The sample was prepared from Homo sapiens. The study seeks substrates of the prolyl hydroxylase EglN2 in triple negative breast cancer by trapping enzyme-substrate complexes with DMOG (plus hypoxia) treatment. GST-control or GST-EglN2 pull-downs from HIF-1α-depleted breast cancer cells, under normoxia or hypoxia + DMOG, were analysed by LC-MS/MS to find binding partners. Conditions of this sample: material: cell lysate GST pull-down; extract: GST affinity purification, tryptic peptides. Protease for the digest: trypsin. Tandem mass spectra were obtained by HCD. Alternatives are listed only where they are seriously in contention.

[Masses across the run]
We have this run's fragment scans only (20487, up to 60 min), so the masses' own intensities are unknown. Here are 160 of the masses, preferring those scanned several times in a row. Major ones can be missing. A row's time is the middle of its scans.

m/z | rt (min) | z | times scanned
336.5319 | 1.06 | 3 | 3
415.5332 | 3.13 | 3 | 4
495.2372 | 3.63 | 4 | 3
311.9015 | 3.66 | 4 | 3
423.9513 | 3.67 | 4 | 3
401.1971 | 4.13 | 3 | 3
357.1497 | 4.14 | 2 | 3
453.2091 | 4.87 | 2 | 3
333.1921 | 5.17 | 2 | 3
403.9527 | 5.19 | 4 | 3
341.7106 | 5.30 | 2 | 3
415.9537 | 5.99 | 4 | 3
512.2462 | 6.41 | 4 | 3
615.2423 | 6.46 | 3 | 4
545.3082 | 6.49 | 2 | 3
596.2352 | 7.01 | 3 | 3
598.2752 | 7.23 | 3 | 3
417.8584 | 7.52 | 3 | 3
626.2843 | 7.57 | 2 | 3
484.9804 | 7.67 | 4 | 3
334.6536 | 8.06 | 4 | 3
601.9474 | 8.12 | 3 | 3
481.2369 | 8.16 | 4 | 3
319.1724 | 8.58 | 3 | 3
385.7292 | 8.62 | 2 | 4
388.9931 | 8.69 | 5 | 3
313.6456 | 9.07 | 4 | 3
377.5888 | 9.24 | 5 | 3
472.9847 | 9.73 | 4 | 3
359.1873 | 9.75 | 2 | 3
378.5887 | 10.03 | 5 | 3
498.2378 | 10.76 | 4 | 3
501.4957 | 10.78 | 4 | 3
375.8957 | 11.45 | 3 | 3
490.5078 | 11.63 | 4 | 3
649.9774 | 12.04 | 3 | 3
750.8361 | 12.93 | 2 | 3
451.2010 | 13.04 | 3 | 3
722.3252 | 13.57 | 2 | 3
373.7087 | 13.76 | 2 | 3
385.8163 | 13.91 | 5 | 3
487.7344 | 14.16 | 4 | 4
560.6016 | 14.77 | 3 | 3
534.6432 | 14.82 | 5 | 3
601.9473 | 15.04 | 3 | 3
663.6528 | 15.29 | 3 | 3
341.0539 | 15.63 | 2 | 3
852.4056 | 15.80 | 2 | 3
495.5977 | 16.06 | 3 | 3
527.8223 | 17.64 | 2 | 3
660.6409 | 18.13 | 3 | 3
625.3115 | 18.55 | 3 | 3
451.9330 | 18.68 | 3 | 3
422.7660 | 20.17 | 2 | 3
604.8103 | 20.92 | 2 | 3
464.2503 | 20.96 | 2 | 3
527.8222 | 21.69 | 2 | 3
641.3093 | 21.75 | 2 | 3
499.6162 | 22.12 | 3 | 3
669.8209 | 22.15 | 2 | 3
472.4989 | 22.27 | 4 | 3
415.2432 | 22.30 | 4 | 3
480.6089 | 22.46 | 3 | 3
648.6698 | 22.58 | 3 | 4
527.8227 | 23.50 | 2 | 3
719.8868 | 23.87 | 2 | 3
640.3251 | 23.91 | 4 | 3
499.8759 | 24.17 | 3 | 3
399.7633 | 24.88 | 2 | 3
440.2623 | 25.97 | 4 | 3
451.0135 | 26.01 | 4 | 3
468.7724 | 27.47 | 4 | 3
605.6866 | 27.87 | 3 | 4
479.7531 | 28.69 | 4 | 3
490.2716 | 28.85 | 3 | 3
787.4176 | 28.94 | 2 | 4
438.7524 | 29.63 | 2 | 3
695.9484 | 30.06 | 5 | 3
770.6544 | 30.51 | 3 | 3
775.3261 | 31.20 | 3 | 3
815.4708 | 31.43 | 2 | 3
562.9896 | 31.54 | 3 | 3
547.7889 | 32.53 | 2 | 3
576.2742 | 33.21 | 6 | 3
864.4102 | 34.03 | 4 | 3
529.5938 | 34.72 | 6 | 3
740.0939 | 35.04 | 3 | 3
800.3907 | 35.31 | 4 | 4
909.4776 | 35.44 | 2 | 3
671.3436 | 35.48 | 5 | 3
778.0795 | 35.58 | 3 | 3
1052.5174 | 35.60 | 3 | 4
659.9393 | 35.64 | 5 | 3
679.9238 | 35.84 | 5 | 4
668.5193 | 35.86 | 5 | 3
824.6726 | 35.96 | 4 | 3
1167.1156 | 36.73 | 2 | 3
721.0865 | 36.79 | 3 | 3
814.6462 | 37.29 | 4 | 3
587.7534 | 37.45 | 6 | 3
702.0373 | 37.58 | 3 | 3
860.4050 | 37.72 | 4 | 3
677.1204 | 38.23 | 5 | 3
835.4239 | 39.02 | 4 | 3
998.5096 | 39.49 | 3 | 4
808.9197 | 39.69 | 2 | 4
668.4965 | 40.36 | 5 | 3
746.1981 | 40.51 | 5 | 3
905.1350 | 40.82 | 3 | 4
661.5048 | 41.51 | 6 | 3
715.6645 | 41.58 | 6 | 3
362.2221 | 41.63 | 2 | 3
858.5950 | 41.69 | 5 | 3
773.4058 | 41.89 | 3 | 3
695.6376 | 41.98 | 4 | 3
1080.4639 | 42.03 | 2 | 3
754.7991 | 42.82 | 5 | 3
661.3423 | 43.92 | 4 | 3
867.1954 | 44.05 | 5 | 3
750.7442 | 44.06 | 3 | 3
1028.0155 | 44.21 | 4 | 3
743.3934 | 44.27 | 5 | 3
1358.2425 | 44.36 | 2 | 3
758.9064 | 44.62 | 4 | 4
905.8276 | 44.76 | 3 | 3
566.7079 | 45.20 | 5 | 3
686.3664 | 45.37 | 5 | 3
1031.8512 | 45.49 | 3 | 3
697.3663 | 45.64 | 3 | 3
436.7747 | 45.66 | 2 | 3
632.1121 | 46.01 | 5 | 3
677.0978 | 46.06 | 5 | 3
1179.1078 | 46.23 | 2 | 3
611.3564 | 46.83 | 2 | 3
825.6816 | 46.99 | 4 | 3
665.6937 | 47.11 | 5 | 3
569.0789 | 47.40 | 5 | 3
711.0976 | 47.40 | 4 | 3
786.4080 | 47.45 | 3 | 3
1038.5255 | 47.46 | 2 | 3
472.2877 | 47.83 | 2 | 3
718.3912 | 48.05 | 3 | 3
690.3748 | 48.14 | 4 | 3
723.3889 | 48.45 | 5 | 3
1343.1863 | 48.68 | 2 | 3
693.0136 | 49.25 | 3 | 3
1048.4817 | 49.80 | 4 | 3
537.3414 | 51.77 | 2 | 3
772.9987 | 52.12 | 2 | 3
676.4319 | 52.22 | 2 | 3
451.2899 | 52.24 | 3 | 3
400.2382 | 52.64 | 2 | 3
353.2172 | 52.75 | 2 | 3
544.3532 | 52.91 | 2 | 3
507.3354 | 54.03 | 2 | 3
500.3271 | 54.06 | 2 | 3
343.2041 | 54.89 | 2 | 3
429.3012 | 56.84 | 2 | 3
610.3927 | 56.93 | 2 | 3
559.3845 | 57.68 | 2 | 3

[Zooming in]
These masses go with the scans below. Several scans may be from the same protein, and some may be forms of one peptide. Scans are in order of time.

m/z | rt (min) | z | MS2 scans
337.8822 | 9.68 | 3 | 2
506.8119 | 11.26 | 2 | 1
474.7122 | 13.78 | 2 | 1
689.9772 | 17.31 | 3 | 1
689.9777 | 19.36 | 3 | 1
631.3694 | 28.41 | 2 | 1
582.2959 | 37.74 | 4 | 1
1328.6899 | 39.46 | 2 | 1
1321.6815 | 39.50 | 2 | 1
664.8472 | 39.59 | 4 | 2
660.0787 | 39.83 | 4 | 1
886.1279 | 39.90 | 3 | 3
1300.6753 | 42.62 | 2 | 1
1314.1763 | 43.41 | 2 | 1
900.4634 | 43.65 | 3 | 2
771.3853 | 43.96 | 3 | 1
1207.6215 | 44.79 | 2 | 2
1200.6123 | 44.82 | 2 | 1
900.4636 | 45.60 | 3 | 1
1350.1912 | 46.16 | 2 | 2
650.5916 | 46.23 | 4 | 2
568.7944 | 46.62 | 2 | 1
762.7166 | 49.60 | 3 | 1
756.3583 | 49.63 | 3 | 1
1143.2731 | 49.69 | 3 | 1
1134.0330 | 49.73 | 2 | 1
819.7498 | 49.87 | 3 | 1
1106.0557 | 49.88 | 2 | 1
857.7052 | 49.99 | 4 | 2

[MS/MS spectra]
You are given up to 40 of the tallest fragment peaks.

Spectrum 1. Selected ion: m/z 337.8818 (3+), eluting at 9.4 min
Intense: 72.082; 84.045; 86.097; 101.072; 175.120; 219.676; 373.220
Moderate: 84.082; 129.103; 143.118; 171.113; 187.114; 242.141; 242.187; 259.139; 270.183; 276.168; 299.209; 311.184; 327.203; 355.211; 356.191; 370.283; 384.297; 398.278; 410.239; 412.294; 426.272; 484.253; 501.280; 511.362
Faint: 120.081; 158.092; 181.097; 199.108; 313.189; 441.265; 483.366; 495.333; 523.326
Peak identities:
| m/z | ion |
|---|---|
| 175.120 | y1 +R |
| 276.168 | y2 +T |
| 373.220 | y3 +P |
| 187.114 | y3^2 |
| 501.280 | y4 +Q |
| 242.187 | b2 +IK |
| 299.209 | b3 +G |
| 412.294 | b4 +L |
| 511.362 | b5 +V |
| 158.092 | y1-NH3 |
| 259.139 | y2-NH3 |
| 355.211 | y3-H2O |
| 356.191 | y3-NH3 |
| 484.253 | y4-NH3 |
| 242.141 | y4-H2O^2 |
| 441.265 | y8-NH3^2 |
| 384.297 | a4 |
| 483.366 | a5 |
| 143.118 | internal GL-CO |
| 171.113 | internal GL |
| 181.097 | internal PT-H2O |
| 199.108 | internal PT |
| 270.183 | internal GLV |
| 398.278 | internal KGLV |
| 72.082 | immonium V |
| 84.045 | immonium Q-NH3 |
| 84.082 | immonium K-NH3 |
| 86.097 | immonium L/I |
| 101.072 | immonium Q |
Top candidate: IKGLVQPTR 99%
Source protein: Glutathione S-transferase class-mu 26 kDa isozyme (P08515, Schistosoma japonicum)

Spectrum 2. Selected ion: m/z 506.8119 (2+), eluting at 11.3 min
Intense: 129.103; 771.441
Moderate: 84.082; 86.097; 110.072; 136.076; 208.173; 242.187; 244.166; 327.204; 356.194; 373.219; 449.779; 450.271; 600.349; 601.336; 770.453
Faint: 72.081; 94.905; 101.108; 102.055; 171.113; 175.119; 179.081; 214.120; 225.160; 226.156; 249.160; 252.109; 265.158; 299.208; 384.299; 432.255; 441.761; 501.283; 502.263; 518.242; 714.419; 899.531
Against scan 1, this peptide measures about 0.99 Da heavier. Shared peaks include scan 1's b2, b3, y1 and y3. Moved by the same mass: that scan's y4 to 502.263.
Peak identities:
| m/z | ion |
|---|---|
| 175.119 | y1 +R |
| 373.219 | y3 +PT |
| 502.263 | y4 +Q(deam) |
| 601.336 | y5 +V |
| 714.419 | y6 +L |
| 771.441 | y7 +G |
| 899.531 | y8 +K |
| 450.271 | y8^2 |
| 242.187 | b2 +IK |
| 299.208 | b3 +G |
| 356.194 | y3-NH3 |
| 441.761 | y8-NH3^2 |
| 225.160 | b2-NH3 |
| 72.081 | immonium V |
| 84.082 | immonium K-NH3 |
| 86.097 | immonium L/I |
| 101.108 | immonium K |
Top candidate: IKGLVQ(deam)PTR 98%
Source protein: Glutathione S-transferase class-mu 26 kDa isozyme (P08515, Schistosoma japonicum)

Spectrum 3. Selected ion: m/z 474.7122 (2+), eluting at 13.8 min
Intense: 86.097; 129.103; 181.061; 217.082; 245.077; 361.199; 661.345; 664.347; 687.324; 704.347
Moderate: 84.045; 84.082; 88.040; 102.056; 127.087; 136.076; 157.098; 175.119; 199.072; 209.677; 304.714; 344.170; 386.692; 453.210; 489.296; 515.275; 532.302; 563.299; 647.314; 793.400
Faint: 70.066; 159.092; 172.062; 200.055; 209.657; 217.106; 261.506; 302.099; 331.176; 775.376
Peak identities:
| m/z | ion |
|---|---|
| 175.119 | y1 +R |
| 361.199 | y2 +W |
| 532.302 | y3 +K(carb) |
| 704.347 | y5 +GD |
| 245.077 | b2 +DE |
| 302.099 | b3 +G |
| 344.170 | y2-NH3 |
| 515.275 | y3-NH3 |
| 687.324 | y5-NH3 |
| 88.040 | a1 |
| 217.082 | a2 |
| 84.045 | immonium E-H2O |
| 102.056 | immonium E |
| 159.092 | immonium W |
Top candidate: DEGDK(carb)WR 85%; alternatively something else 15%
Source protein: Glutathione S-transferase class-mu 26 kDa isozyme (P08515, Schistosoma japonicum)

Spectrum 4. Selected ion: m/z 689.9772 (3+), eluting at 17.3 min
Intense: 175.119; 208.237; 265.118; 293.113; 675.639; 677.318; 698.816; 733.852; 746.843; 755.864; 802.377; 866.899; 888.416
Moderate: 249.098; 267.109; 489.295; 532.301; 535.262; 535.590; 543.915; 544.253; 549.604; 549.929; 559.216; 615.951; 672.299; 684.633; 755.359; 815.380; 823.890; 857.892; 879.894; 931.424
Peak identities:
| m/z | ion |
|---|---|
| 175.119 | y1 +R |
| 532.301 | y3 +K(carb)W |
| 698.816 | y10^2 |
| 755.359 | y11^2 +L |
| 823.890 | y12^2 +H |
| 888.416 | y13^2 +E |
| 293.113 | b2 +YE |
| 559.216 | b4 +EH |
| 672.299 | b5 +L |
| 815.380 | y6-H2O |
| 544.253 | y8-NH3^2 |
| 746.843 | y11-NH3^2 |
| 879.894 | y13-NH3^2 |
| 265.118 | a2 |
| 249.098 | internal EH-H2O |
| 267.109 | internal EH |
Top candidate: YEEHLYERDEGDK(carb)WR 35%; alternatively something else 65%
Source protein: Glutathione S-transferase class-mu 26 kDa isozyme (P08515, Schistosoma japonicum), if the peptide is right

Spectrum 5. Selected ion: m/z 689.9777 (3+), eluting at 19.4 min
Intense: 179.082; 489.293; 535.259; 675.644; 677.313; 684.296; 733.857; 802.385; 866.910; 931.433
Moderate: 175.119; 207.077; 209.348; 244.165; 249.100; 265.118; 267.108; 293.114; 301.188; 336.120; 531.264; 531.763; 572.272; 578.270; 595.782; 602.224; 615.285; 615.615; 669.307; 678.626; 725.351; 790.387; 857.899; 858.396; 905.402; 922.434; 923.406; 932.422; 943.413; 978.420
Peak identities:
| m/z | ion |
|---|---|
| 175.119 | y1 +R |
| 489.293 | y3 +KW |
| 790.387 | y6 +EGD |
| 905.402 | y7 +D |
| 531.264 | y8^2 +R |
| 595.782 | y9^2 +E |
| 677.313 | y10^2 +Y |
| 733.857 | y11^2 +L |
| 802.385 | y12^2 +H |
| 535.259 | y12^3 |
| 866.910 | y13^2 +E |
| 578.270 | y13^3 |
| 931.433 | y14^2 +E |
| 207.077 | b1 +(carb)-Y |
| 336.120 | b2 +E |
| 602.224 | b4 +EH |
| 725.351 | y11-NH3^2 |
| 857.899 | y13-H2O^2 |
| 858.396 | y13-NH3^2 |
| 922.434 | y14-H2O^2 |
| 179.082 | a1 |
| 684.296 | precursor-NH3^3 |
| 249.100 | internal EH-H2O |
| 265.118 | internal YE-CO |
| 267.108 | internal EH |
| 293.114 | internal YE |
Top candidate: (carb)-YEEHLYERDEGDKWR 85%; alternatively something else 15%
Source protein: Glutathione S-transferase class-mu 26 kDa isozyme (P08515, Schistosoma japonicum)

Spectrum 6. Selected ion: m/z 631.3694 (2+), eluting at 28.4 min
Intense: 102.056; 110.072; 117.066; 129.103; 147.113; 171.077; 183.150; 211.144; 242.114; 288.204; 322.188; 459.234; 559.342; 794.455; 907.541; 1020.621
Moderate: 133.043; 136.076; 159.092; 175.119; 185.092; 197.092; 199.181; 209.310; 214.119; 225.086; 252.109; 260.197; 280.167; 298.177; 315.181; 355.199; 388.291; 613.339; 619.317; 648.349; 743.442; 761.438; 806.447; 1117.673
Peak identities:
| m/z | ion |
|---|---|
| 147.113 | y1 +K |
| 260.197 | y2 +I |
| 388.291 | y3 +K |
| 794.455 | y6 +GYW |
| 907.541 | y7 +L |
| 1020.621 | y8 +I |
| 1117.673 | y9 +P |
| 559.342 | y9^2 |
| 242.114 | b2 +(cam)-SP |
| 355.199 | b3 +I |
| 129.103 | y1-H2O |
| 117.066 | a1 |
| 214.119 | a2 |
| 136.076 | immonium Y |
| 159.092 | immonium W |
Top candidate: (cam)-SPILGYWKIK 55%; alternatively something else 45%
Source protein: Glutathione S-transferase class-mu 26 kDa isozyme (P08515, Schistosoma japonicum), if the peptide is right

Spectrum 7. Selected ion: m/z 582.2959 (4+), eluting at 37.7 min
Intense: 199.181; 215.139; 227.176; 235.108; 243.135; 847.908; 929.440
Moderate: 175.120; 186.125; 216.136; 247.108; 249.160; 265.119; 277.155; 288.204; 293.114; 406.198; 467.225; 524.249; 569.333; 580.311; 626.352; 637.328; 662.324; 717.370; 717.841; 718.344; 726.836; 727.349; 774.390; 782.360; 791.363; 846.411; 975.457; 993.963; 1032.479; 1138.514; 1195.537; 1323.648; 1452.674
Peak identities:
| m/z | ion |
|---|---|
| 175.120 | y1 +R |
| 467.225 | y3 +YE |
| 580.311 | y4 +L |
| 717.370 | y5 +H |
| 846.411 | y6 +E |
| 975.457 | y7 +E |
| 1138.514 | y8 +Y |
| 1323.648 | y9 +K(cam) |
| 662.324 | y9^2 |
| 1452.674 | y10 +E |
| 726.836 | y10^2 |
| 791.363 | y11^2 +E |
| 847.908 | y12^2 +L |
| 929.440 | y13^2 +Y |
| 993.963 | y14^2 +E |
| 227.176 | b2 +LL |
| 717.841 | y10-H2O^2 |
| 782.360 | y11-H2O^2 |
| 199.181 | a2 |
| 215.139 | internal LE-CO |
| 243.135 | internal LE |
| 249.160 | internal YL-CO |
| 265.119 | internal EY-CO |
| 277.155 | internal YL |
| 293.114 | internal EY |
| 406.198 | internal LEY |
| 718.344 | y10-H2O^2 13C |
Top candidate: LLLEYLEEK(cam)YEEHLYER 50%; alternatively LLLEYLEEKYE(cam)EHLYER 20%; alternatively something else 30%
Localization is not certain.
Source protein: Glutathione S-transferase class-mu 26 kDa isozyme (P08515, Schistosoma japonicum), if the peptide is right

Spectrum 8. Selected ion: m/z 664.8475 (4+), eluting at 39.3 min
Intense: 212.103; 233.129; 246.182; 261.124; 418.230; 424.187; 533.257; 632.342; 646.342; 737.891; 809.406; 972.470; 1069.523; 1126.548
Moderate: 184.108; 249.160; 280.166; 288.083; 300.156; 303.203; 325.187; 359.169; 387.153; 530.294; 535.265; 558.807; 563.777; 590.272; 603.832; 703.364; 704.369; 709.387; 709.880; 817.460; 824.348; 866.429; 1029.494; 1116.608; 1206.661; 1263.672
Peak identities:
| m/z | ion |
|---|---|
| 246.182 | y2 +VK |
| 418.230 | y4 +GD |
| 533.257 | y5 +D |
| 646.342 | y6 +I |
| 809.406 | y7 +Y |
| 972.470 | y8 +Y |
| 1069.523 | y9 +P |
| 535.265 | y9^2 |
| 704.369 | b5 |
| 817.460 | b6 +L |
| 1116.608 | b9 +GLE |
| 558.807 | b9^2 |
| 1263.672 | b10 +F |
| 632.342 | b10^2 |
| 737.891 | b12^2 +PN |
| 184.108 | internal PN-CO |
| 212.103 | internal PN |
| 233.129 | internal PY-CO |
| 261.124 | internal PY |
| 288.083 | internal DGD |
| 300.156 | internal ELG |
| 325.187 | internal PNL |
| 359.169 | internal FPN |
| 387.153 | internal DGDV |
| 424.187 | internal PYY |
Top candidate: (cam)-NKKFELGLEFPNLPYYIDGDVK 25%; alternatively NK(cam)KFELGLEFPNLPYYIDGDVK 20%; alternatively NKK(cam)FELGLEFPNLPYYIDGDVK 20%; alternatively NKKFE(cam)LGLEFPNLPYYIDGDVK 10%; alternatively something else 25%
Localization is not certain.
Source protein: Glutathione S-transferase class-mu 26 kDa isozyme (P08515, Schistosoma japonicum), if the peptide is right

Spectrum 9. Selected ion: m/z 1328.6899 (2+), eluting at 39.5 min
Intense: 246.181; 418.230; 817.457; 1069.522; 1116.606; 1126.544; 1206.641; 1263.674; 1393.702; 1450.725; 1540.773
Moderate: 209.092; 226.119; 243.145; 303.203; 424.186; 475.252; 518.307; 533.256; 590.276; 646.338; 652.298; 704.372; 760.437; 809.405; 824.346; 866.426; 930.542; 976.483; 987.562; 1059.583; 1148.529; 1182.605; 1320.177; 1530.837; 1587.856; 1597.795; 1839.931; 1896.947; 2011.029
Peak identities:
| m/z | ion |
|---|---|
| 246.181 | y2 +VK |
| 418.230 | y4 +GD |
| 533.256 | y5 +D |
| 646.338 | y6 +I |
| 809.405 | y7 +Y |
| 1069.522 | y9 +PY |
| 1182.605 | y10 +L |
| 1393.702 | y12 +PN |
| 1540.773 | y13 +F |
| 1839.931 | y15 +LE(cam) |
| 1896.947 | y16 +G |
| 243.145 | b2 +NK |
| 518.307 | b4 +KF |
| 760.437 | b6 +EL |
| 817.457 | b7 +G |
| 930.542 | b8 +L |
| 1116.606 | b9 +E(cam) |
| 1263.674 | b10 +F |
| 1587.856 | b13 +PNL |
| 2011.029 | b16 +PYY |
| 226.119 | b2-NH3 |
| 1320.177 | precursor-NH3^2 |
| 424.186 | internal PYY |
| 652.298 | internal PYYID |
Top candidate: NKKFELGLE(cam)FPNLPYYIDGDVK 35%; alternatively NKKFE(cam)LGLEFPNLPYYIDGDVK 25%; alternatively NKK(cam)FELGLEFPNLPYYIDGDVK 10%; alternatively something else 30%
Localization is not certain.
Source protein: Glutathione S-transferase class-mu 26 kDa isozyme (P08515, Schistosoma japonicum), if the peptide is right

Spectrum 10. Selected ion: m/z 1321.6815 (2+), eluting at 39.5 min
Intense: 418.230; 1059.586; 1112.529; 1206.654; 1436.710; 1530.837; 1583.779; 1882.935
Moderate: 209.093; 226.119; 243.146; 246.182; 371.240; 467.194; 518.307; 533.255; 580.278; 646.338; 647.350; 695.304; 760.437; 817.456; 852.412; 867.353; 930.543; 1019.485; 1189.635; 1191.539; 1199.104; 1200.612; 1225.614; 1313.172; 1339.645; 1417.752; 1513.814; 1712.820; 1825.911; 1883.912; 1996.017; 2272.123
Peak identities: no assignments
Top candidate: not identified

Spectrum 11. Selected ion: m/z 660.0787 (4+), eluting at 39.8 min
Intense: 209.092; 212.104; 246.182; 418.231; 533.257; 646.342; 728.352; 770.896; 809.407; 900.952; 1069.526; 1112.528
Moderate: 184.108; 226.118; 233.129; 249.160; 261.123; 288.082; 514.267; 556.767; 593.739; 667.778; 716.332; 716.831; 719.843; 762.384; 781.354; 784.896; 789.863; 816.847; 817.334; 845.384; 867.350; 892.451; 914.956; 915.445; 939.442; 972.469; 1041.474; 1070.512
Peak identities:
| m/z | ion |
|---|---|
| 246.182 | y2 +VK |
| 418.231 | y4 +GD |
| 533.257 | y5 +D |
| 646.342 | y6 +I |
| 809.407 | y7 +Y |
| 972.469 | y8 +Y |
| 1069.526 | y9 +P |
| 770.896 | y13^2 |
| 939.442 | y16^2 +GLE(ca) |
| 728.352 | b12^2 |
| 784.896 | b13^2 +L |
| 914.956 | b15^2 +PY |
| 762.384 | y13-NH3^2 |
| 845.384 | y14-H2O^2 |
| 226.118 | b2-NH3 |
| 719.843 | b12-NH3^2 |
| 184.108 | internal PN-CO |
| 212.104 | internal PN |
| 233.129 | internal PY-CO |
| 261.123 | internal PY |
| 288.082 | internal DGD |
Top candidate: NKKFELGLEFPNLPYYIDGDVK with a calcium ion in place of two protons (+37.947 Da); the site is not settled 40%; alternatively something else 60%
Source protein: Glutathione S-transferase class-mu 26 kDa isozyme (P08515, Schistosoma japonicum), if the peptide is right

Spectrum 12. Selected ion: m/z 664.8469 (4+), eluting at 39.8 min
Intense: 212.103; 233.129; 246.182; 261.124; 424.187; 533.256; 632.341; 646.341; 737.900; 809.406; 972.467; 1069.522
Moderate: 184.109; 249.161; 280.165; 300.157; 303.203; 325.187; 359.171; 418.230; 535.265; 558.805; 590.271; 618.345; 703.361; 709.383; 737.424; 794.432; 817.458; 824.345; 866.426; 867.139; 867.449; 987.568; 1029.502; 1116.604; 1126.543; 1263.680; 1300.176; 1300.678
Peak identities:
| m/z | ion |
|---|---|
| 246.182 | y2 +VK |
| 418.230 | y4 +GD |
| 533.256 | y5 +D |
| 646.341 | y6 +I |
| 809.406 | y7 +Y |
| 972.467 | y8 +Y |
| 1069.522 | y9 +P |
| 535.265 | y9^2 |
| 817.458 | b6 |
| 987.568 | b8 +GL |
| 1116.604 | b9 +E |
| 558.805 | b9^2 |
| 1263.680 | b10 +F |
| 632.341 | b10^2 |
| 794.432 | b13^2 +PNL |
| 184.109 | internal PN-CO |
| 212.103 | internal PN |
| 233.129 | internal PY-CO |
| 261.124 | internal PY |
| 300.157 | internal ELG |
| 325.187 | internal PNL |
| 359.171 | internal FPN |
| 424.187 | internal PYY |
Top candidate: NK(cam)KFELGLEFPNLPYYIDGDVK 25%; alternatively NKK(cam)FELGLEFPNLPYYIDGDVK 25%; alternatively NKKFE(cam)LGLEFPNLPYYIDGDVK 10%; alternatively (cam)-NKKFELGLEFPNLPYYIDGDVK 10%; alternatively something else 30%
Localization is not certain.
Source protein: Glutathione S-transferase class-mu 26 kDa isozyme (P08515, Schistosoma japonicum), if the peptide is right

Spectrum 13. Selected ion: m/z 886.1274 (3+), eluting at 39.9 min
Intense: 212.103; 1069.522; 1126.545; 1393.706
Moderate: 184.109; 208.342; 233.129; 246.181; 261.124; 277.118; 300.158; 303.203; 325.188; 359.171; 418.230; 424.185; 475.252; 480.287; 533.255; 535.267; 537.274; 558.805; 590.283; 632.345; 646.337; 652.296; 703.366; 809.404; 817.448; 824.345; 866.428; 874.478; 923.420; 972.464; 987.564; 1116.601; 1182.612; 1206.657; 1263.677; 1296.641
Peak identities:
| m/z | ion |
|---|---|
| 246.181 | y2 +VK |
| 418.230 | y4 +GD |
| 533.255 | y5 +D |
| 646.337 | y6 +I |
| 809.404 | y7 +Y |
| 972.464 | y8 +Y |
| 1069.522 | y9 +P |
| 535.267 | y9^2 |
| 1182.612 | y10 +L |
| 1296.641 | y11 +N |
| 1393.706 | y12 +P |
| 817.448 | b6 |
| 874.478 | b7 +G |
| 987.564 | b8 +L |
| 1116.601 | b9 +E |
| 558.805 | b9^2 |
| 1263.677 | b10 +F |
| 632.345 | b10^2 |
| 184.109 | internal PN-CO |
| 212.103 | internal PN |
| 233.129 | internal PY-CO |
| 261.124 | internal PY |
| 277.118 | internal FE |
| 300.158 | internal ELG |
| 325.188 | internal PNL |
| 359.171 | internal FPN |
| 424.185 | internal PYY |
| 537.274 | internal LPYY |
| 652.296 | internal PYYID |
Top candidate: (cam)-NKKFELGLEFPNLPYYIDGDVK 40%; alternatively NK(cam)KFELGLEFPNLPYYIDGDVK 15%; alternatively NKK(cam)FELGLEFPNLPYYIDGDVK 15%; alternatively NKKFE(cam)LGLEFPNLPYYIDGDVK 5%; alternatively something else 25%
Localization is not certain.
Source protein: Glutathione S-transferase class-mu 26 kDa isozyme (P08515, Schistosoma japonicum), if the peptide is right

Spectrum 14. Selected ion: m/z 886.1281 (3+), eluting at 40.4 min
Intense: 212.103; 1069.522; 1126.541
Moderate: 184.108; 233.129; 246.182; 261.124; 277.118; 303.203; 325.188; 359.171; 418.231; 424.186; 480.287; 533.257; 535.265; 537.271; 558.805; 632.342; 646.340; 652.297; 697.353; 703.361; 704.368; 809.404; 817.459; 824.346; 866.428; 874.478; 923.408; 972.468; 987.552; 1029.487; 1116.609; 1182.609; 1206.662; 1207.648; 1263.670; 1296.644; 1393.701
Peak identities:
| m/z | ion |
|---|---|
| 246.182 | y2 +VK |
| 418.231 | y4 +GD |
| 533.257 | y5 +D |
| 646.340 | y6 +I |
| 809.404 | y7 +Y |
| 972.468 | y8 +Y |
| 1069.522 | y9 +P |
| 535.265 | y9^2 |
| 1182.609 | y10 +L |
| 1296.644 | y11 +N |
| 1393.701 | y12 +P |
| 697.353 | y12^2 |
| 704.368 | b5 |
| 817.459 | b6 +L |
| 874.478 | b7 +G |
| 987.552 | b8 +L |
| 1116.609 | b9 +E |
| 558.805 | b9^2 |
| 1263.670 | b10 +F |
| 632.342 | b10^2 |
| 184.108 | internal PN-CO |
| 212.103 | internal PN |
| 233.129 | internal PY-CO |
| 261.124 | internal PY |
| 277.118 | internal FE |
| 325.188 | internal PNL |
| 359.171 | internal FPN |
| 424.186 | internal PYY |
| 537.271 | internal LPYY |
| 652.297 | internal PYYID |
Top candidate: (cam)-NKKFELGLEFPNLPYYIDGDVK 50%; alternatively NK(cam)KFELGLEFPNLPYYIDGDVK 10%; alternatively NKK(cam)FELGLEFPNLPYYIDGDVK 10%; alternatively something else 30%
Localization is not certain.
Source protein: Glutathione S-transferase class-mu 26 kDa isozyme (P08515, Schistosoma japonicum), if the peptide is right

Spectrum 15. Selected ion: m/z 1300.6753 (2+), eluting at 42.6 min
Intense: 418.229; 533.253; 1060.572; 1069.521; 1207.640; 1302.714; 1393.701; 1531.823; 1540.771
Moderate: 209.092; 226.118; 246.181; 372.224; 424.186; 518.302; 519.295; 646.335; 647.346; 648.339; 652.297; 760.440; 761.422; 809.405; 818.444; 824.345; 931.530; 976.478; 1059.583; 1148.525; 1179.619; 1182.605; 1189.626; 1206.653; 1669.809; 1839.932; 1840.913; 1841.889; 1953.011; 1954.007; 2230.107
Peak identities:
| m/z | ion |
|---|---|
| 246.181 | y2 +VK |
| 418.229 | y4 +GD |
| 533.253 | y5 +D |
| 646.335 | y6 +I |
| 809.405 | y7 +Y |
| 1069.521 | y9 +PY |
| 1182.605 | y10 +L |
| 1393.701 | y12 +PN |
| 1540.771 | y13 +F |
| 1669.809 | y14 +E |
| 1839.932 | y16 +GL |
| 1953.011 | y17 +L |
| 372.224 | b3 +N(deam)KK |
| 519.295 | b4 +F |
| 648.339 | b5 +E |
| 761.422 | b6 +L |
| 818.444 | b7 +G |
| 931.530 | b8 +L |
| 1060.572 | b9 +E |
| 1207.640 | b10 +F |
| 1531.823 | b13 +PNL |
| 226.118 | b2-H2O |
| 1189.626 | b10-H2O |
| 424.186 | internal PYY |
| 518.302 | internal KFEL |
| 652.297 | internal PYYID |
| 1954.007 | y17 13C |
Top candidate: N(deam)KKFELGLEFPNLPYYIDGDVK 70%; alternatively something else 30%
Source protein: Glutathione S-transferase class-mu 26 kDa isozyme (P08515, Schistosoma japonicum), if the peptide is right

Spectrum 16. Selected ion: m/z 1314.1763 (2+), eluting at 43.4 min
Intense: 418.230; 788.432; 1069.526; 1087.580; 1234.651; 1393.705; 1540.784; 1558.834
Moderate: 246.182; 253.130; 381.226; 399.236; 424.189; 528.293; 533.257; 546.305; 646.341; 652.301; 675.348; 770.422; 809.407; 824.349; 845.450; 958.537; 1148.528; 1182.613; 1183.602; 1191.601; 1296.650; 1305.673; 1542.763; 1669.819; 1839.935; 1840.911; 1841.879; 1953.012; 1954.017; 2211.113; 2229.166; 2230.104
Peak identities:
| m/z | ion |
|---|---|
| 246.182 | y2 +VK |
| 418.230 | y4 +GD |
| 533.257 | y5 +D |
| 646.341 | y6 +I |
| 809.407 | y7 +Y |
| 1069.526 | y9 +PY |
| 1182.613 | y10 +L |
| 1296.650 | y11 +N |
| 1393.705 | y12 +P |
| 1540.784 | y13 +F |
| 1669.819 | y14 +E |
| 1839.935 | y16 +GL |
| 1953.012 | y17 +L |
| 399.236 | b3 +(fo)-NKK |
| 546.305 | b4 +F |
| 675.348 | b5 +E |
| 788.432 | b6 +L |
| 845.450 | b7 +G |
| 958.537 | b8 +L |
| 1087.580 | b9 +E |
| 1234.651 | b10 +F |
| 1558.834 | b13 +PNL |
| 1191.601 | b20^2 |
| 2211.113 | y19-H2O |
| 253.130 | b2-H2O |
| 381.226 | b3-H2O |
| 528.293 | b4-H2O |
| 770.422 | b6-H2O |
| 1305.673 | precursor-NH3^2 |
| 424.189 | internal PYY |
| 652.301 | internal PYYID |
| 1954.017 | y17 13C |
Top candidate: (fo)-NKKFELGLEFPNLPYYIDGDVK 70%; alternatively NK(fo)KFELGLEFPNLPYYIDGDVK 10%; alternatively NKK(fo)FELGLEFPNLPYYIDGDVK 5%
Localization is not certain.
Source protein: Glutathione S-transferase class-mu 26 kDa isozyme (P08515, Schistosoma japonicum)

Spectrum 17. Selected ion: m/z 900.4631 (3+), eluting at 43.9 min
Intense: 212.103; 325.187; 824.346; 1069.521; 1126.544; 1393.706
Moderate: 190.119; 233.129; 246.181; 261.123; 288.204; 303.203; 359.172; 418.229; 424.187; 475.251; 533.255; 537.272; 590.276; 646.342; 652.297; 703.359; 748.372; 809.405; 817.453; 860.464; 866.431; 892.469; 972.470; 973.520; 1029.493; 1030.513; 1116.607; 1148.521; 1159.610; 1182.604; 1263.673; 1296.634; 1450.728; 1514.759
Peak identities:
| m/z | ion |
|---|---|
| 246.181 | y2 +VK |
| 418.229 | y4 +GD |
| 533.255 | y5 +D |
| 646.342 | y6 +I |
| 809.405 | y7 +Y |
| 972.470 | y8 +Y |
| 1069.521 | y9 +P |
| 1182.604 | y10 +L |
| 1393.706 | y12 +PN |
| 1159.610 | b9 |
| 325.187 | internal PNL |
| 359.172 | internal FPN |
| 424.187 | internal PYY |
| 537.272 | internal LPYY |
| 652.297 | internal PYYID |
| 748.372 | internal PNLPYY |
Top candidate: NK(succ)KFELGLEFPNLPYYIDGDVK 45%; alternatively NKK(succ)FELGLEFPNLPYYIDGDVK 40%
Localization is not certain.
Source protein: Glutathione S-transferase class-mu 26 kDa isozyme (P08515, Schistosoma japonicum)

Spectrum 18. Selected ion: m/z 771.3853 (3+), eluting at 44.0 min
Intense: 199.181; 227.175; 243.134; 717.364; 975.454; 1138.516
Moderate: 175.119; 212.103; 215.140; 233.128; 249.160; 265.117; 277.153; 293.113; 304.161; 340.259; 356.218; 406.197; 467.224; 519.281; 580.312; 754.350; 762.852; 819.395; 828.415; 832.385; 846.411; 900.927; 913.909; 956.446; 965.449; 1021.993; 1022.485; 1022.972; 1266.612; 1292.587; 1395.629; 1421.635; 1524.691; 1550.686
Peak identities: no assignments
Top candidate: unassigned

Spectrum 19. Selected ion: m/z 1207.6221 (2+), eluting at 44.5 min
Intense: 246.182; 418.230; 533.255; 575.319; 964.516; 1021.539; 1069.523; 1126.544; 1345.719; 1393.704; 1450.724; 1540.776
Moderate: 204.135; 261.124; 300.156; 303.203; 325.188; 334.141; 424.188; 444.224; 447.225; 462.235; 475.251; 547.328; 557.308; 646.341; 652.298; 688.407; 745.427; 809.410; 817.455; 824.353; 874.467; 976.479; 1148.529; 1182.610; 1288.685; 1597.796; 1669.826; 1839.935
Peak identities:
| m/z | ion |
|---|---|
| 246.182 | y2 +VK |
| 418.230 | y4 +GD |
| 533.255 | y5 +D |
| 646.341 | y6 +I |
| 809.410 | y7 +Y |
| 1069.523 | y9 +PY |
| 1182.610 | y10 +L |
| 1393.704 | y12 +PN |
| 1540.776 | y13 +F |
| 1669.826 | y14 +E |
| 1839.935 | y16 +GL |
| 462.235 | b3 +(cam)-KFE |
| 575.319 | b4 +L |
| 745.427 | b6 +GL |
| 874.467 | b7 +E |
| 1021.539 | b8 +F |
| 1345.719 | b11 +PNL |
| 444.224 | b3-H2O |
| 557.308 | b4-H2O |
| 547.328 | a4 |
| 261.124 | internal PY |
| 300.156 | internal ELG |
| 325.188 | internal PNL |
| 424.188 | internal PYY |
| 447.225 | internal FELG |
| 652.298 | internal PYYID |
Top candidate: (cam)-KFELGLEFPNLPYYIDGDVK 50%; alternatively K(cam)FELGLEFPNLPYYIDGDVK 15%; alternatively KFE(cam)LGLEFPNLPYYIDGDVK 5%; alternatively something else 30%
Localization is not certain.
Source protein: Glutathione S-transferase class-mu 26 kDa isozyme (P08515, Schistosoma japonicum), if the peptide is right

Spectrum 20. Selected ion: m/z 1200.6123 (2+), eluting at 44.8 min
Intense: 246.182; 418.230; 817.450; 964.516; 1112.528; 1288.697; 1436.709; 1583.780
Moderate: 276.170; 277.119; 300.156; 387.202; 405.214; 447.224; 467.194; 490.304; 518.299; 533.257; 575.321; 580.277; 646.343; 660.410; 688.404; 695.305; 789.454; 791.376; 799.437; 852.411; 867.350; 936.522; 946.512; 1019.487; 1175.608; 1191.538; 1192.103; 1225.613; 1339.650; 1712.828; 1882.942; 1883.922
Peak identities: no assignments
Top candidate: none found

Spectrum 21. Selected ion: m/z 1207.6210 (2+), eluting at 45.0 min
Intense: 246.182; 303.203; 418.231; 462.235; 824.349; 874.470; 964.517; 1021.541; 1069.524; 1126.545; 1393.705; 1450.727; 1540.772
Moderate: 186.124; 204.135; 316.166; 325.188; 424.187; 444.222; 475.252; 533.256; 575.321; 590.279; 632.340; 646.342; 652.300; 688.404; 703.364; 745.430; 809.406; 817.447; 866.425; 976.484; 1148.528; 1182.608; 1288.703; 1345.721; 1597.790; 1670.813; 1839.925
Peak identities: no assignments
Top candidate: unassigned

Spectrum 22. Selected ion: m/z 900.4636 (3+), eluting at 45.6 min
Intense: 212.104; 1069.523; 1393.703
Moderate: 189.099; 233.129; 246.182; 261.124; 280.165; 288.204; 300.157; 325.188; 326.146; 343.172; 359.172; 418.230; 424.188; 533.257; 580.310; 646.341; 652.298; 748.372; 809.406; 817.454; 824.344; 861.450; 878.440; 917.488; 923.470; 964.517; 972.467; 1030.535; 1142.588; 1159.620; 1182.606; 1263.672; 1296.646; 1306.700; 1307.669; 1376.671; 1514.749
Peak identities:
| m/z | ion |
|---|---|
| 246.182 | y2 +VK |
| 418.230 | y4 +GD |
| 533.257 | y5 +D |
| 646.341 | y6 +I |
| 809.406 | y7 +Y |
| 972.467 | y8 +Y |
| 1069.523 | y9 +P |
| 1182.606 | y10 +L |
| 1296.646 | y11 +N |
| 1393.703 | y12 +P |
| 580.310 | b9^2 |
| 1376.671 | y12-NH3 |
| 212.104 | internal PN |
| 233.129 | internal PY-CO |
| 261.124 | internal PY |
| 300.157 | internal ELG |
| 325.188 | internal PNL |
| 359.172 | internal FPN |
| 424.188 | internal PYY |
| 652.298 | internal PYYID |
| 748.372 | internal PNLPYY |
Top candidate: NK(succ)KFELGLEFPNLPYYIDGDVK 45%; alternatively NKK(succ)FELGLEFPNLPYYIDGDVK 40%
Localization is not certain.
Source protein: Glutathione S-transferase class-mu 26 kDa isozyme (P08515, Schistosoma japonicum)

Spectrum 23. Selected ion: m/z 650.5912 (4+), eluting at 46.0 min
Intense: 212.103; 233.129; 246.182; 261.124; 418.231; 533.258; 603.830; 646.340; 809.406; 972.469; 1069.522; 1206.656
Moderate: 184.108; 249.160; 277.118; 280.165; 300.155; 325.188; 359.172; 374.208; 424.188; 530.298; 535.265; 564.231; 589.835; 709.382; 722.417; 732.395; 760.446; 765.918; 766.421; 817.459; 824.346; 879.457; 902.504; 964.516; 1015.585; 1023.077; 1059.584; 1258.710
Peak identities:
| m/z | ion |
|---|---|
| 246.182 | y2 +VK |
| 418.231 | y4 +GD |
| 533.258 | y5 +D |
| 646.340 | y6 +I |
| 809.406 | y7 +Y |
| 972.469 | y8 +Y |
| 1069.522 | y9 +P |
| 535.265 | y9^2 |
| 817.459 | b7 |
| 1059.584 | b9 +LE |
| 530.298 | b9^2 |
| 1206.656 | b10 +F |
| 603.830 | b10^2 |
| 709.382 | b12^2 +PN |
| 765.918 | b13^2 +L |
| 184.108 | internal PN-CO |
| 212.103 | internal PN |
| 233.129 | internal PY-CO |
| 261.124 | internal PY |
| 277.118 | internal FE |
| 300.155 | internal ELG |
| 325.188 | internal PNL |
| 359.172 | internal FPN |
| 374.208 | internal LPY |
| 424.188 | internal PYY |
| 766.421 | b13^2 13C |
Top candidate: NKKFELGLEFPNLPYYIDGDVK 99%
Source protein: Glutathione S-transferase class-mu 26 kDa isozyme (P08515, Schistosoma japonicum)

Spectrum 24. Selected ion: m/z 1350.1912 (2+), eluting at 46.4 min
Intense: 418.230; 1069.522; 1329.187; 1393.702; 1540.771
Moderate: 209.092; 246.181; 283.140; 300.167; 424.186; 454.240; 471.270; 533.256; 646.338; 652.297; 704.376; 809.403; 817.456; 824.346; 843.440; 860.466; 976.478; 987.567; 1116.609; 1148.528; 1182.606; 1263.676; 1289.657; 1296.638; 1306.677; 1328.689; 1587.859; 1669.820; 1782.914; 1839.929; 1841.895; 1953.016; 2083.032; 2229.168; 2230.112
Peak identities:
| m/z | ion |
|---|---|
| 246.181 | y2 +VK |
| 418.230 | y4 +GD |
| 533.256 | y5 +D |
| 646.338 | y6 +I |
| 809.403 | y7 +Y |
| 1069.522 | y9 +PY |
| 1182.606 | y10 +L |
| 1296.638 | y11 +N |
| 1393.702 | y12 +P |
| 1540.771 | y13 +F |
| 1669.820 | y14 +E |
| 1782.914 | y15 +L |
| 1839.929 | y16 +G |
| 1953.016 | y17 +L |
| 860.466 | b6 |
| 1306.677 | b10 |
| 843.440 | b6-NH3 |
| 1289.657 | b10-NH3 |
| 424.186 | internal PYY |
| 652.297 | internal PYYID |
Top candidate: NKK(succ)FELGLEFPNLPYYIDGDVK 45%; alternatively NK(succ)KFELGLEFPNLPYYIDGDVK 40%
Localization is not certain.
Source protein: Glutathione S-transferase class-mu 26 kDa isozyme (P08515, Schistosoma japonicum)

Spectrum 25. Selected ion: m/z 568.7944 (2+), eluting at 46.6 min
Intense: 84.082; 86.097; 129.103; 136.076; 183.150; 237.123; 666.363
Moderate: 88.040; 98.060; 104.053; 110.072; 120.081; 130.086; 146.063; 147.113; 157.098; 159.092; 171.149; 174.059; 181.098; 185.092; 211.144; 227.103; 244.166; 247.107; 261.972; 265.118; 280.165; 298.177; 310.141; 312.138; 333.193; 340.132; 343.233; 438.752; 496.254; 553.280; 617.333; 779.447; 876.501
Peak identities:
| m/z | ion |
|---|---|
| 147.113 | y1 +K |
| 333.193 | y2 +W |
| 496.254 | y3 +Y |
| 553.280 | y4 +G |
| 666.363 | y5 +L |
| 779.447 | y6 +I |
| 876.501 | y7 +P |
| 438.752 | y7^2 |
| 174.059 | b1 +(ac)-M |
| 129.103 | y1-H2O |
| 130.086 | y1-NH3 |
| 340.132 | b3-H2O |
| 146.063 | a1 |
| 157.098 | internal SP-CO |
| 183.150 | internal PI-CO |
| 185.092 | internal SP |
| 211.144 | internal PI |
| 280.165 | internal SPI-H2O |
| 298.177 | internal SPI |
| 84.082 | immonium K-NH3 |
| 86.097 | immonium L/I |
| 104.053 | immonium M |
| 136.076 | immonium Y |
| 159.092 | immonium W |
Top candidate: (ac)-MSPILGYWK 99%
Source protein: Glutathione S-transferase class-mu 26 kDa isozyme (P08515, Schistosoma japonicum)

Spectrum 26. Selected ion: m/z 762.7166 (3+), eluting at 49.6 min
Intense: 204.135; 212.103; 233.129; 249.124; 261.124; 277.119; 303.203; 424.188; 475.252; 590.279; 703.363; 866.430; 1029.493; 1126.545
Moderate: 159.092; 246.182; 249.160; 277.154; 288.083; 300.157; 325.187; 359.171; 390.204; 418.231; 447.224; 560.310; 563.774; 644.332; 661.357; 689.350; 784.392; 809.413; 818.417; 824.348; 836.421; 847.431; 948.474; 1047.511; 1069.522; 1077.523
Peak identities:
| m/z | ion |
|---|---|
| 204.135 | y1 +K(cam) |
| 303.203 | y2 +V |
| 418.231 | y3 +D |
| 475.252 | y4 +G |
| 590.279 | y5 +D |
| 703.363 | y6 +I |
| 866.430 | y7 +Y |
| 1029.493 | y8 +Y |
| 1126.545 | y9 +P |
| 563.774 | y9^2 |
| 277.119 | b2 +FE |
| 390.204 | b3 +L |
| 447.224 | b4 +G |
| 560.310 | b5 +L |
| 689.350 | b6 +E |
| 836.421 | b7 +F |
| 1047.511 | b9 +PN |
| 818.417 | b7-H2O |
| 249.124 | a2 |
| 661.357 | a6 |
| 212.103 | internal PN |
| 233.129 | internal PY-CO |
| 249.160 | internal YI-CO |
| 261.124 | internal PY |
| 277.154 | internal YI |
| 288.083 | internal DGD |
| 300.157 | internal ELG |
| 325.187 | internal PNL |
| 359.171 | internal FPN |
| 424.188 | internal PYY |
Top candidate: FELGLEFPNLPYYIDGDVK(cam) 65%; alternatively FELGLEFPNLPYYIDGD(cam)VK 10%; alternatively something else 25%
Localization is not certain.
Source protein: Glutathione S-transferase class-mu 26 kDa isozyme (P08515, Schistosoma japonicum), if the peptide is right

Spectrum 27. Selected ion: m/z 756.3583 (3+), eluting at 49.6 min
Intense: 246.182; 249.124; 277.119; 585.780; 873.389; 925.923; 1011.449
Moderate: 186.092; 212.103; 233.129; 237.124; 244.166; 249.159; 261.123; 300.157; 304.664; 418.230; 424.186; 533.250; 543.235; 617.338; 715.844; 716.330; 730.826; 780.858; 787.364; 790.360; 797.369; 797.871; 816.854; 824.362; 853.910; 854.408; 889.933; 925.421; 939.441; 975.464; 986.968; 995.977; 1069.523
Peak identities:
| m/z | ion |
|---|---|
| 246.182 | y2 +VK |
| 418.230 | y4 +GD |
| 1069.523 | y9 |
| 939.441 | y16^2 |
| 995.977 | y17^2 +L |
| 277.119 | b2 +FE |
| 986.968 | y17-H2O^2 |
| 249.124 | a2 |
| 300.157 | internal ELG |
| 424.186 | internal PYY |
Top candidate: FELGLEFPNLPYYIDGDVK and a calcium ion in place of two protons (+37.947 Da), position not fixed by the fragments 40%; alternatively something else 60%
Source protein: Glutathione S-transferase class-mu 26 kDa isozyme (P08515, Schistosoma japonicum), if the peptide is right

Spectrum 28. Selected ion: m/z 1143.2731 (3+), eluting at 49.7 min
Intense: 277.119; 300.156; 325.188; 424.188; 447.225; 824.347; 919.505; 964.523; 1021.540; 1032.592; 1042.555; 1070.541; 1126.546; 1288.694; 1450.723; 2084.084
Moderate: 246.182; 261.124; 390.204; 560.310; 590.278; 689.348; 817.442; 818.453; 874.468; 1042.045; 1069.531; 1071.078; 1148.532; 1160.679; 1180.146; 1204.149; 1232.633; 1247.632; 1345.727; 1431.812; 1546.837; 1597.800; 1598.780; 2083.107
Peak identities:
| m/z | ion |
|---|---|
| 818.453 | y7 |
| 919.505 | y8 +T |
| 1032.592 | y9 +L |
| 1160.679 | y10 +K |
| 1431.812 | y13 +GDV |
| 1546.837 | y14 +D |
| 2083.107 | y18 |
| 1042.045 | y18^2 |
| 1204.149 | y21^2 +PNL |
| 874.468 | b7 |
| 1021.540 | b8 +F |
| 1232.633 | b10 +PN |
| 1345.727 | b11 +L |
| 300.156 | internal ELG |
| 325.188 | internal PNL |
| 390.204 | internal FEL |
| 424.188 | internal PYY |
| 447.225 | internal FELG |
| 1042.555 | y18^2 13C |
Top candidate: K(cam)FELGLEFPNLPYYIDGDVKLTQSMAIIR 20%; alternatively KFELGLE(cam)FPNLPYYIDGDVKLTQSMAIIR 5%; alternatively KFE(cam)LGLEFPNLPYYIDGDVKLTQSMAIIR 5%; alternatively something else 70%
Localization is not certain.
Source protein: Glutathione S-transferase class-mu 26 kDa isozyme (P08515, Schistosoma japonicum), if the peptide is right

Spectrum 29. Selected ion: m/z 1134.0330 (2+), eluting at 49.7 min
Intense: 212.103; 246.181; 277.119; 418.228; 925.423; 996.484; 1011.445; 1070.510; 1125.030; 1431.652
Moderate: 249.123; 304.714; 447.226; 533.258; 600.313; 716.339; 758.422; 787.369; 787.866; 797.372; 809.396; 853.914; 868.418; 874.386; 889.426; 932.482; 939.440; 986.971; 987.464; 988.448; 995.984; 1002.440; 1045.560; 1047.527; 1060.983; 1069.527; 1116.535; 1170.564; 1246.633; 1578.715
Peak identities: no assignments
Top candidate: no peptide assigned

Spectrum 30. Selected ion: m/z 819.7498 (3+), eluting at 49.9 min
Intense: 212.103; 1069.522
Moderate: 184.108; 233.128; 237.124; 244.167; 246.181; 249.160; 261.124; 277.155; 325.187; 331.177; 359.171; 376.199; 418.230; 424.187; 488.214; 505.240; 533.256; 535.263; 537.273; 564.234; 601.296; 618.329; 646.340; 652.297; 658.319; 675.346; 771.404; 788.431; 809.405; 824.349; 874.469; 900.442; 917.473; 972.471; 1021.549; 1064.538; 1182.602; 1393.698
Relative to scan 23, this peptide measures about 142.11 Da lighter. The peaks in common include that scan's y2, y4, y5, y6, y7, y8, y9 and y9^2. Moved by the same mass: that scan's b7 to 675.346 (b5 here), b9 to 917.473 (b7 here), b10 to 1064.538 (b8 here).
Peak identities:
| m/z | ion |
|---|---|
| 246.181 | y2 +VK |
| 418.230 | y4 +GD |
| 533.256 | y5 +D |
| 646.340 | y6 +I |
| 809.405 | y7 +Y |
| 972.471 | y8 +Y |
| 1069.522 | y9 +P |
| 535.263 | y9^2 |
| 1182.602 | y10 +L |
| 1393.698 | y12 +PN |
| 675.346 | b5 |
| 788.431 | b6 +L |
| 917.473 | b7 +E |
| 1064.538 | b8 +F |
| 601.296 | b4-NH3 |
| 658.319 | b5-NH3 |
| 771.404 | b6-NH3 |
| 900.442 | b7-NH3 |
| 184.108 | internal PN-CO |
| 212.103 | internal PN |
| 233.128 | internal PY-CO |
| 249.160 | internal YI-CO |
| 261.124 | internal PY |
| 277.155 | internal YI |
| 325.187 | internal PNL |
| 359.171 | internal FPN |
| 424.187 | internal PYY |
| 488.214 | internal EFPN |
| 537.273 | internal LPYY |
| 652.297 | internal PYYID |
Top candidate: K(succ)FELGLEFPNLPYYIDGDVK 90%
Source protein: Glutathione S-transferase class-mu 26 kDa isozyme (P08515, Schistosoma japonicum)

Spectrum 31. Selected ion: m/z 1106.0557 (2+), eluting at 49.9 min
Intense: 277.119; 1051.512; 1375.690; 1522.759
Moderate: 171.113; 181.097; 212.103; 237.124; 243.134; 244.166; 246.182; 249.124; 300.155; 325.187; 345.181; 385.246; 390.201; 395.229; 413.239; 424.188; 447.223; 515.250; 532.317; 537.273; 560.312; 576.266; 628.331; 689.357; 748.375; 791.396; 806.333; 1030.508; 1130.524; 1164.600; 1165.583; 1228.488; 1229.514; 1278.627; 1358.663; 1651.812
Peak identities:
| m/z | ion |
|---|---|
| 246.182 | y2 +VK |
| 515.250 | y5 +DGD(-h2o) |
| 628.331 | y6 +I |
| 791.396 | y7 +Y |
| 1051.512 | y9 +PY |
| 1164.600 | y10 +L |
| 1278.627 | y11 +N |
| 1375.690 | y12 +P |
| 1522.759 | y13 +F |
| 1651.812 | y14 +E |
| 277.119 | b2 +FE |
| 390.201 | b3 +L |
| 447.223 | b4 +G |
| 560.312 | b5 +L |
| 689.357 | b6 +E |
| 325.187 | y3-H2O |
| 1358.663 | y12-NH3 |
| 1030.508 | b9-NH3 |
| 249.124 | a2 |
| 532.317 | a5 |
| 171.113 | internal LG |
| 212.103 | internal PN |
| 243.134 | internal EL |
| 300.155 | internal ELG |
| 413.239 | internal ELGL |
| 424.188 | internal PYY |
| 537.273 | internal LPYY |
Top candidate: FELGLEFPNLPYYIDGD(-h2o)VK 50%; alternatively FELGLEFPNLPYYID(-h2o)GDVK 40%
Localization is not certain.
Source protein: Glutathione S-transferase class-mu 26 kDa isozyme (P08515, Schistosoma japonicum)

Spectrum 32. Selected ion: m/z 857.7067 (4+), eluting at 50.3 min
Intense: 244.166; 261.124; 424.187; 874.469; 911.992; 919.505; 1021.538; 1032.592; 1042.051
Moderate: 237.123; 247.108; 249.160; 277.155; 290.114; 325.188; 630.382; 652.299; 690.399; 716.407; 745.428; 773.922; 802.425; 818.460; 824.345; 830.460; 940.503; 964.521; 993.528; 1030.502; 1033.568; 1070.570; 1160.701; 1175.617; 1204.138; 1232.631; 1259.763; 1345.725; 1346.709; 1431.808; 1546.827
Peak identities:
| m/z | ion |
|---|---|
| 690.399 | y6 |
| 818.460 | y7 +Q |
| 919.505 | y8 +T |
| 1032.592 | y9 +L |
| 1160.701 | y10 +K |
| 1259.763 | y11 +V |
| 630.382 | y11^2 |
| 1431.808 | y13 +GD |
| 716.407 | y13^2 |
| 1546.827 | y14 +D |
| 773.922 | y14^2 |
| 830.460 | y15^2 +I |
| 911.992 | y16^2 +Y |
| 993.528 | y17^2 +Y |
| 1042.051 | y18^2 +P |
| 1204.138 | y21^2 +PNL |
| 745.428 | b6 |
| 874.469 | b7 +E |
| 1021.538 | b8 +F |
| 1232.631 | b10 +PN |
| 1345.725 | b11 +L |
| 249.160 | internal YI-CO |
| 261.124 | internal PY |
| 277.155 | internal YI |
| 325.188 | internal PNL |
| 424.187 | internal PYY |
| 652.299 | internal PYYID |
Top candidate: K(cam)FELGLEFPNLPYYIDGDVKLTQSMAIIR 35%; alternatively (cam)-KFELGLEFPNLPYYIDGDVKLTQSMAIIR 15%; alternatively KFE(cam)LGLEFPNLPYYIDGDVKLTQSMAIIR 15%; alternatively something else 35%
Localization is not certain.
Source protein: Glutathione S-transferase class-mu 26 kDa isozyme (P08515, Schistosoma japonicum), if the peptide is right

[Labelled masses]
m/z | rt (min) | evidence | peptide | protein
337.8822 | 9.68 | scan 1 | IKGLVQPTR | Glutathione S-transferase class-mu 26 kDa isozyme (P08515)
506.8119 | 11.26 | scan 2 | IKGLVQ(deam)PTR | Glutathione S-transferase class-mu 26 kDa isozyme (P08515)
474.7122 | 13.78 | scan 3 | DEGDK(carb)WR | Glutathione S-transferase class-mu 26 kDa isozyme (P08515)
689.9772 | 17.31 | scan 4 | YEEHLYERDEGDK(carb)WR (only a guess) | Glutathione S-transferase class-mu 26 kDa isozyme (P08515), if the peptide is right
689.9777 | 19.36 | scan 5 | (carb)-YEEHLYERDEGDKWR | Glutathione S-transferase class-mu 26 kDa isozyme (P08515)
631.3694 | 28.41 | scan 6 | (cam)-SPILGYWKIK (uncertain) | Glutathione S-transferase class-mu 26 kDa isozyme (P08515), if the peptide is right
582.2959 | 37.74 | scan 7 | LLLEYLEEK(cam)YEEHLYER (uncertain) | Glutathione S-transferase class-mu 26 kDa isozyme (P08515), if the peptide is right
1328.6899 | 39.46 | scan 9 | NKKFELGLE(cam)FPNLPYYIDGDVK (only a guess) | Glutathione S-transferase class-mu 26 kDa isozyme (P08515), if the peptide is right
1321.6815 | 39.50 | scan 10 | unassigned | -
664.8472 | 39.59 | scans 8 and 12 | NK(cam)KFELGLEFPNLPYYIDGDVK (only a guess) | Glutathione S-transferase class-mu 26 kDa isozyme (P08515), if the peptide is right
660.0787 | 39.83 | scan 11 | NKKFELGLEFPNLPYYIDGDVK with a calcium ion in place of two protons (+37.947 Da); the site is not settled (only a guess) | Glutathione S-transferase class-mu 26 kDa isozyme (P08515), if the peptide is right
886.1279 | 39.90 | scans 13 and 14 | (cam)-NKKFELGLEFPNLPYYIDGDVK (only a guess) | Glutathione S-transferase class-mu 26 kDa isozyme (P08515), if the peptide is right
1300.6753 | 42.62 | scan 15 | N(deam)KKFELGLEFPNLPYYIDGDVK (uncertain) | Glutathione S-transferase class-mu 26 kDa isozyme (P08515), if the peptide is right
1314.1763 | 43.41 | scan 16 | (fo)-NKKFELGLEFPNLPYYIDGDVK (site uncertain) | Glutathione S-transferase class-mu 26 kDa isozyme (P08515)
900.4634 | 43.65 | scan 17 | NK(succ)KFELGLEFPNLPYYIDGDVK (site uncertain) | Glutathione S-transferase class-mu 26 kDa isozyme (P08515)
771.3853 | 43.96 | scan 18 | unassigned | -
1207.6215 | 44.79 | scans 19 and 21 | (cam)-KFELGLEFPNLPYYIDGDVK (uncertain) | Glutathione S-transferase class-mu 26 kDa isozyme (P08515), if the peptide is right
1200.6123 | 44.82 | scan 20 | unassigned | -
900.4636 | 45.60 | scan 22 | NK(succ)KFELGLEFPNLPYYIDGDVK (site uncertain) | Glutathione S-transferase class-mu 26 kDa isozyme (P08515)
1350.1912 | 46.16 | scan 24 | NKK(succ)FELGLEFPNLPYYIDGDVK (site uncertain) | Glutathione S-transferase class-mu 26 kDa isozyme (P08515)
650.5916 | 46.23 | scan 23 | NKKFELGLEFPNLPYYIDGDVK | Glutathione S-transferase class-mu 26 kDa isozyme (P08515)
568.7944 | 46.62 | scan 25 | (ac)-MSPILGYWK | Glutathione S-transferase class-mu 26 kDa isozyme (P08515)
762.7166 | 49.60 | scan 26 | FELGLEFPNLPYYIDGDVK(cam) (uncertain) | Glutathione S-transferase class-mu 26 kDa isozyme (P08515), if the peptide is right
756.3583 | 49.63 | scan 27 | FELGLEFPNLPYYIDGDVK plus a calcium ion in place of two protons (+37.947 Da), site not determined (only a guess) | Glutathione S-transferase class-mu 26 kDa isozyme (P08515), if the peptide is right
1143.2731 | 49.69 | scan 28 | K(cam)FELGLEFPNLPYYIDGDVKLTQSMAIIR (only a guess) | Glutathione S-transferase class-mu 26 kDa isozyme (P08515), if the peptide is right
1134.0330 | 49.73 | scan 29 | unassigned | -
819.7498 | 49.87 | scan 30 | K(succ)FELGLEFPNLPYYIDGDVK | Glutathione S-transferase class-mu 26 kDa isozyme (P08515)
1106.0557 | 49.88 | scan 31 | FELGLEFPNLPYYIDGD(-h2o)VK (site uncertain) | Glutathione S-transferase class-mu 26 kDa isozyme (P08515)
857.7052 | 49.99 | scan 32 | K(cam)FELGLEFPNLPYYIDGDVKLTQSMAIIR (only a guess) | Glutathione S-transferase class-mu 26 kDa isozyme (P08515), if the peptide is right

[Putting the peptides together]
- Scans 1, 2, 3, 5, 16, 17, 22, 23, 24, 25, 30 and 31: 7 peptides of Glutathione S-transferase class-mu 26 kDa isozyme (P08515, Schistosoma japonicum). These scans cover residues 1-18 and 28-64 of its 218 residues. Scans 4, 6, 7, 8, 9, 11, 12, 13, 14, 15, 19, 26, 27, 28 and 32 may belong here too.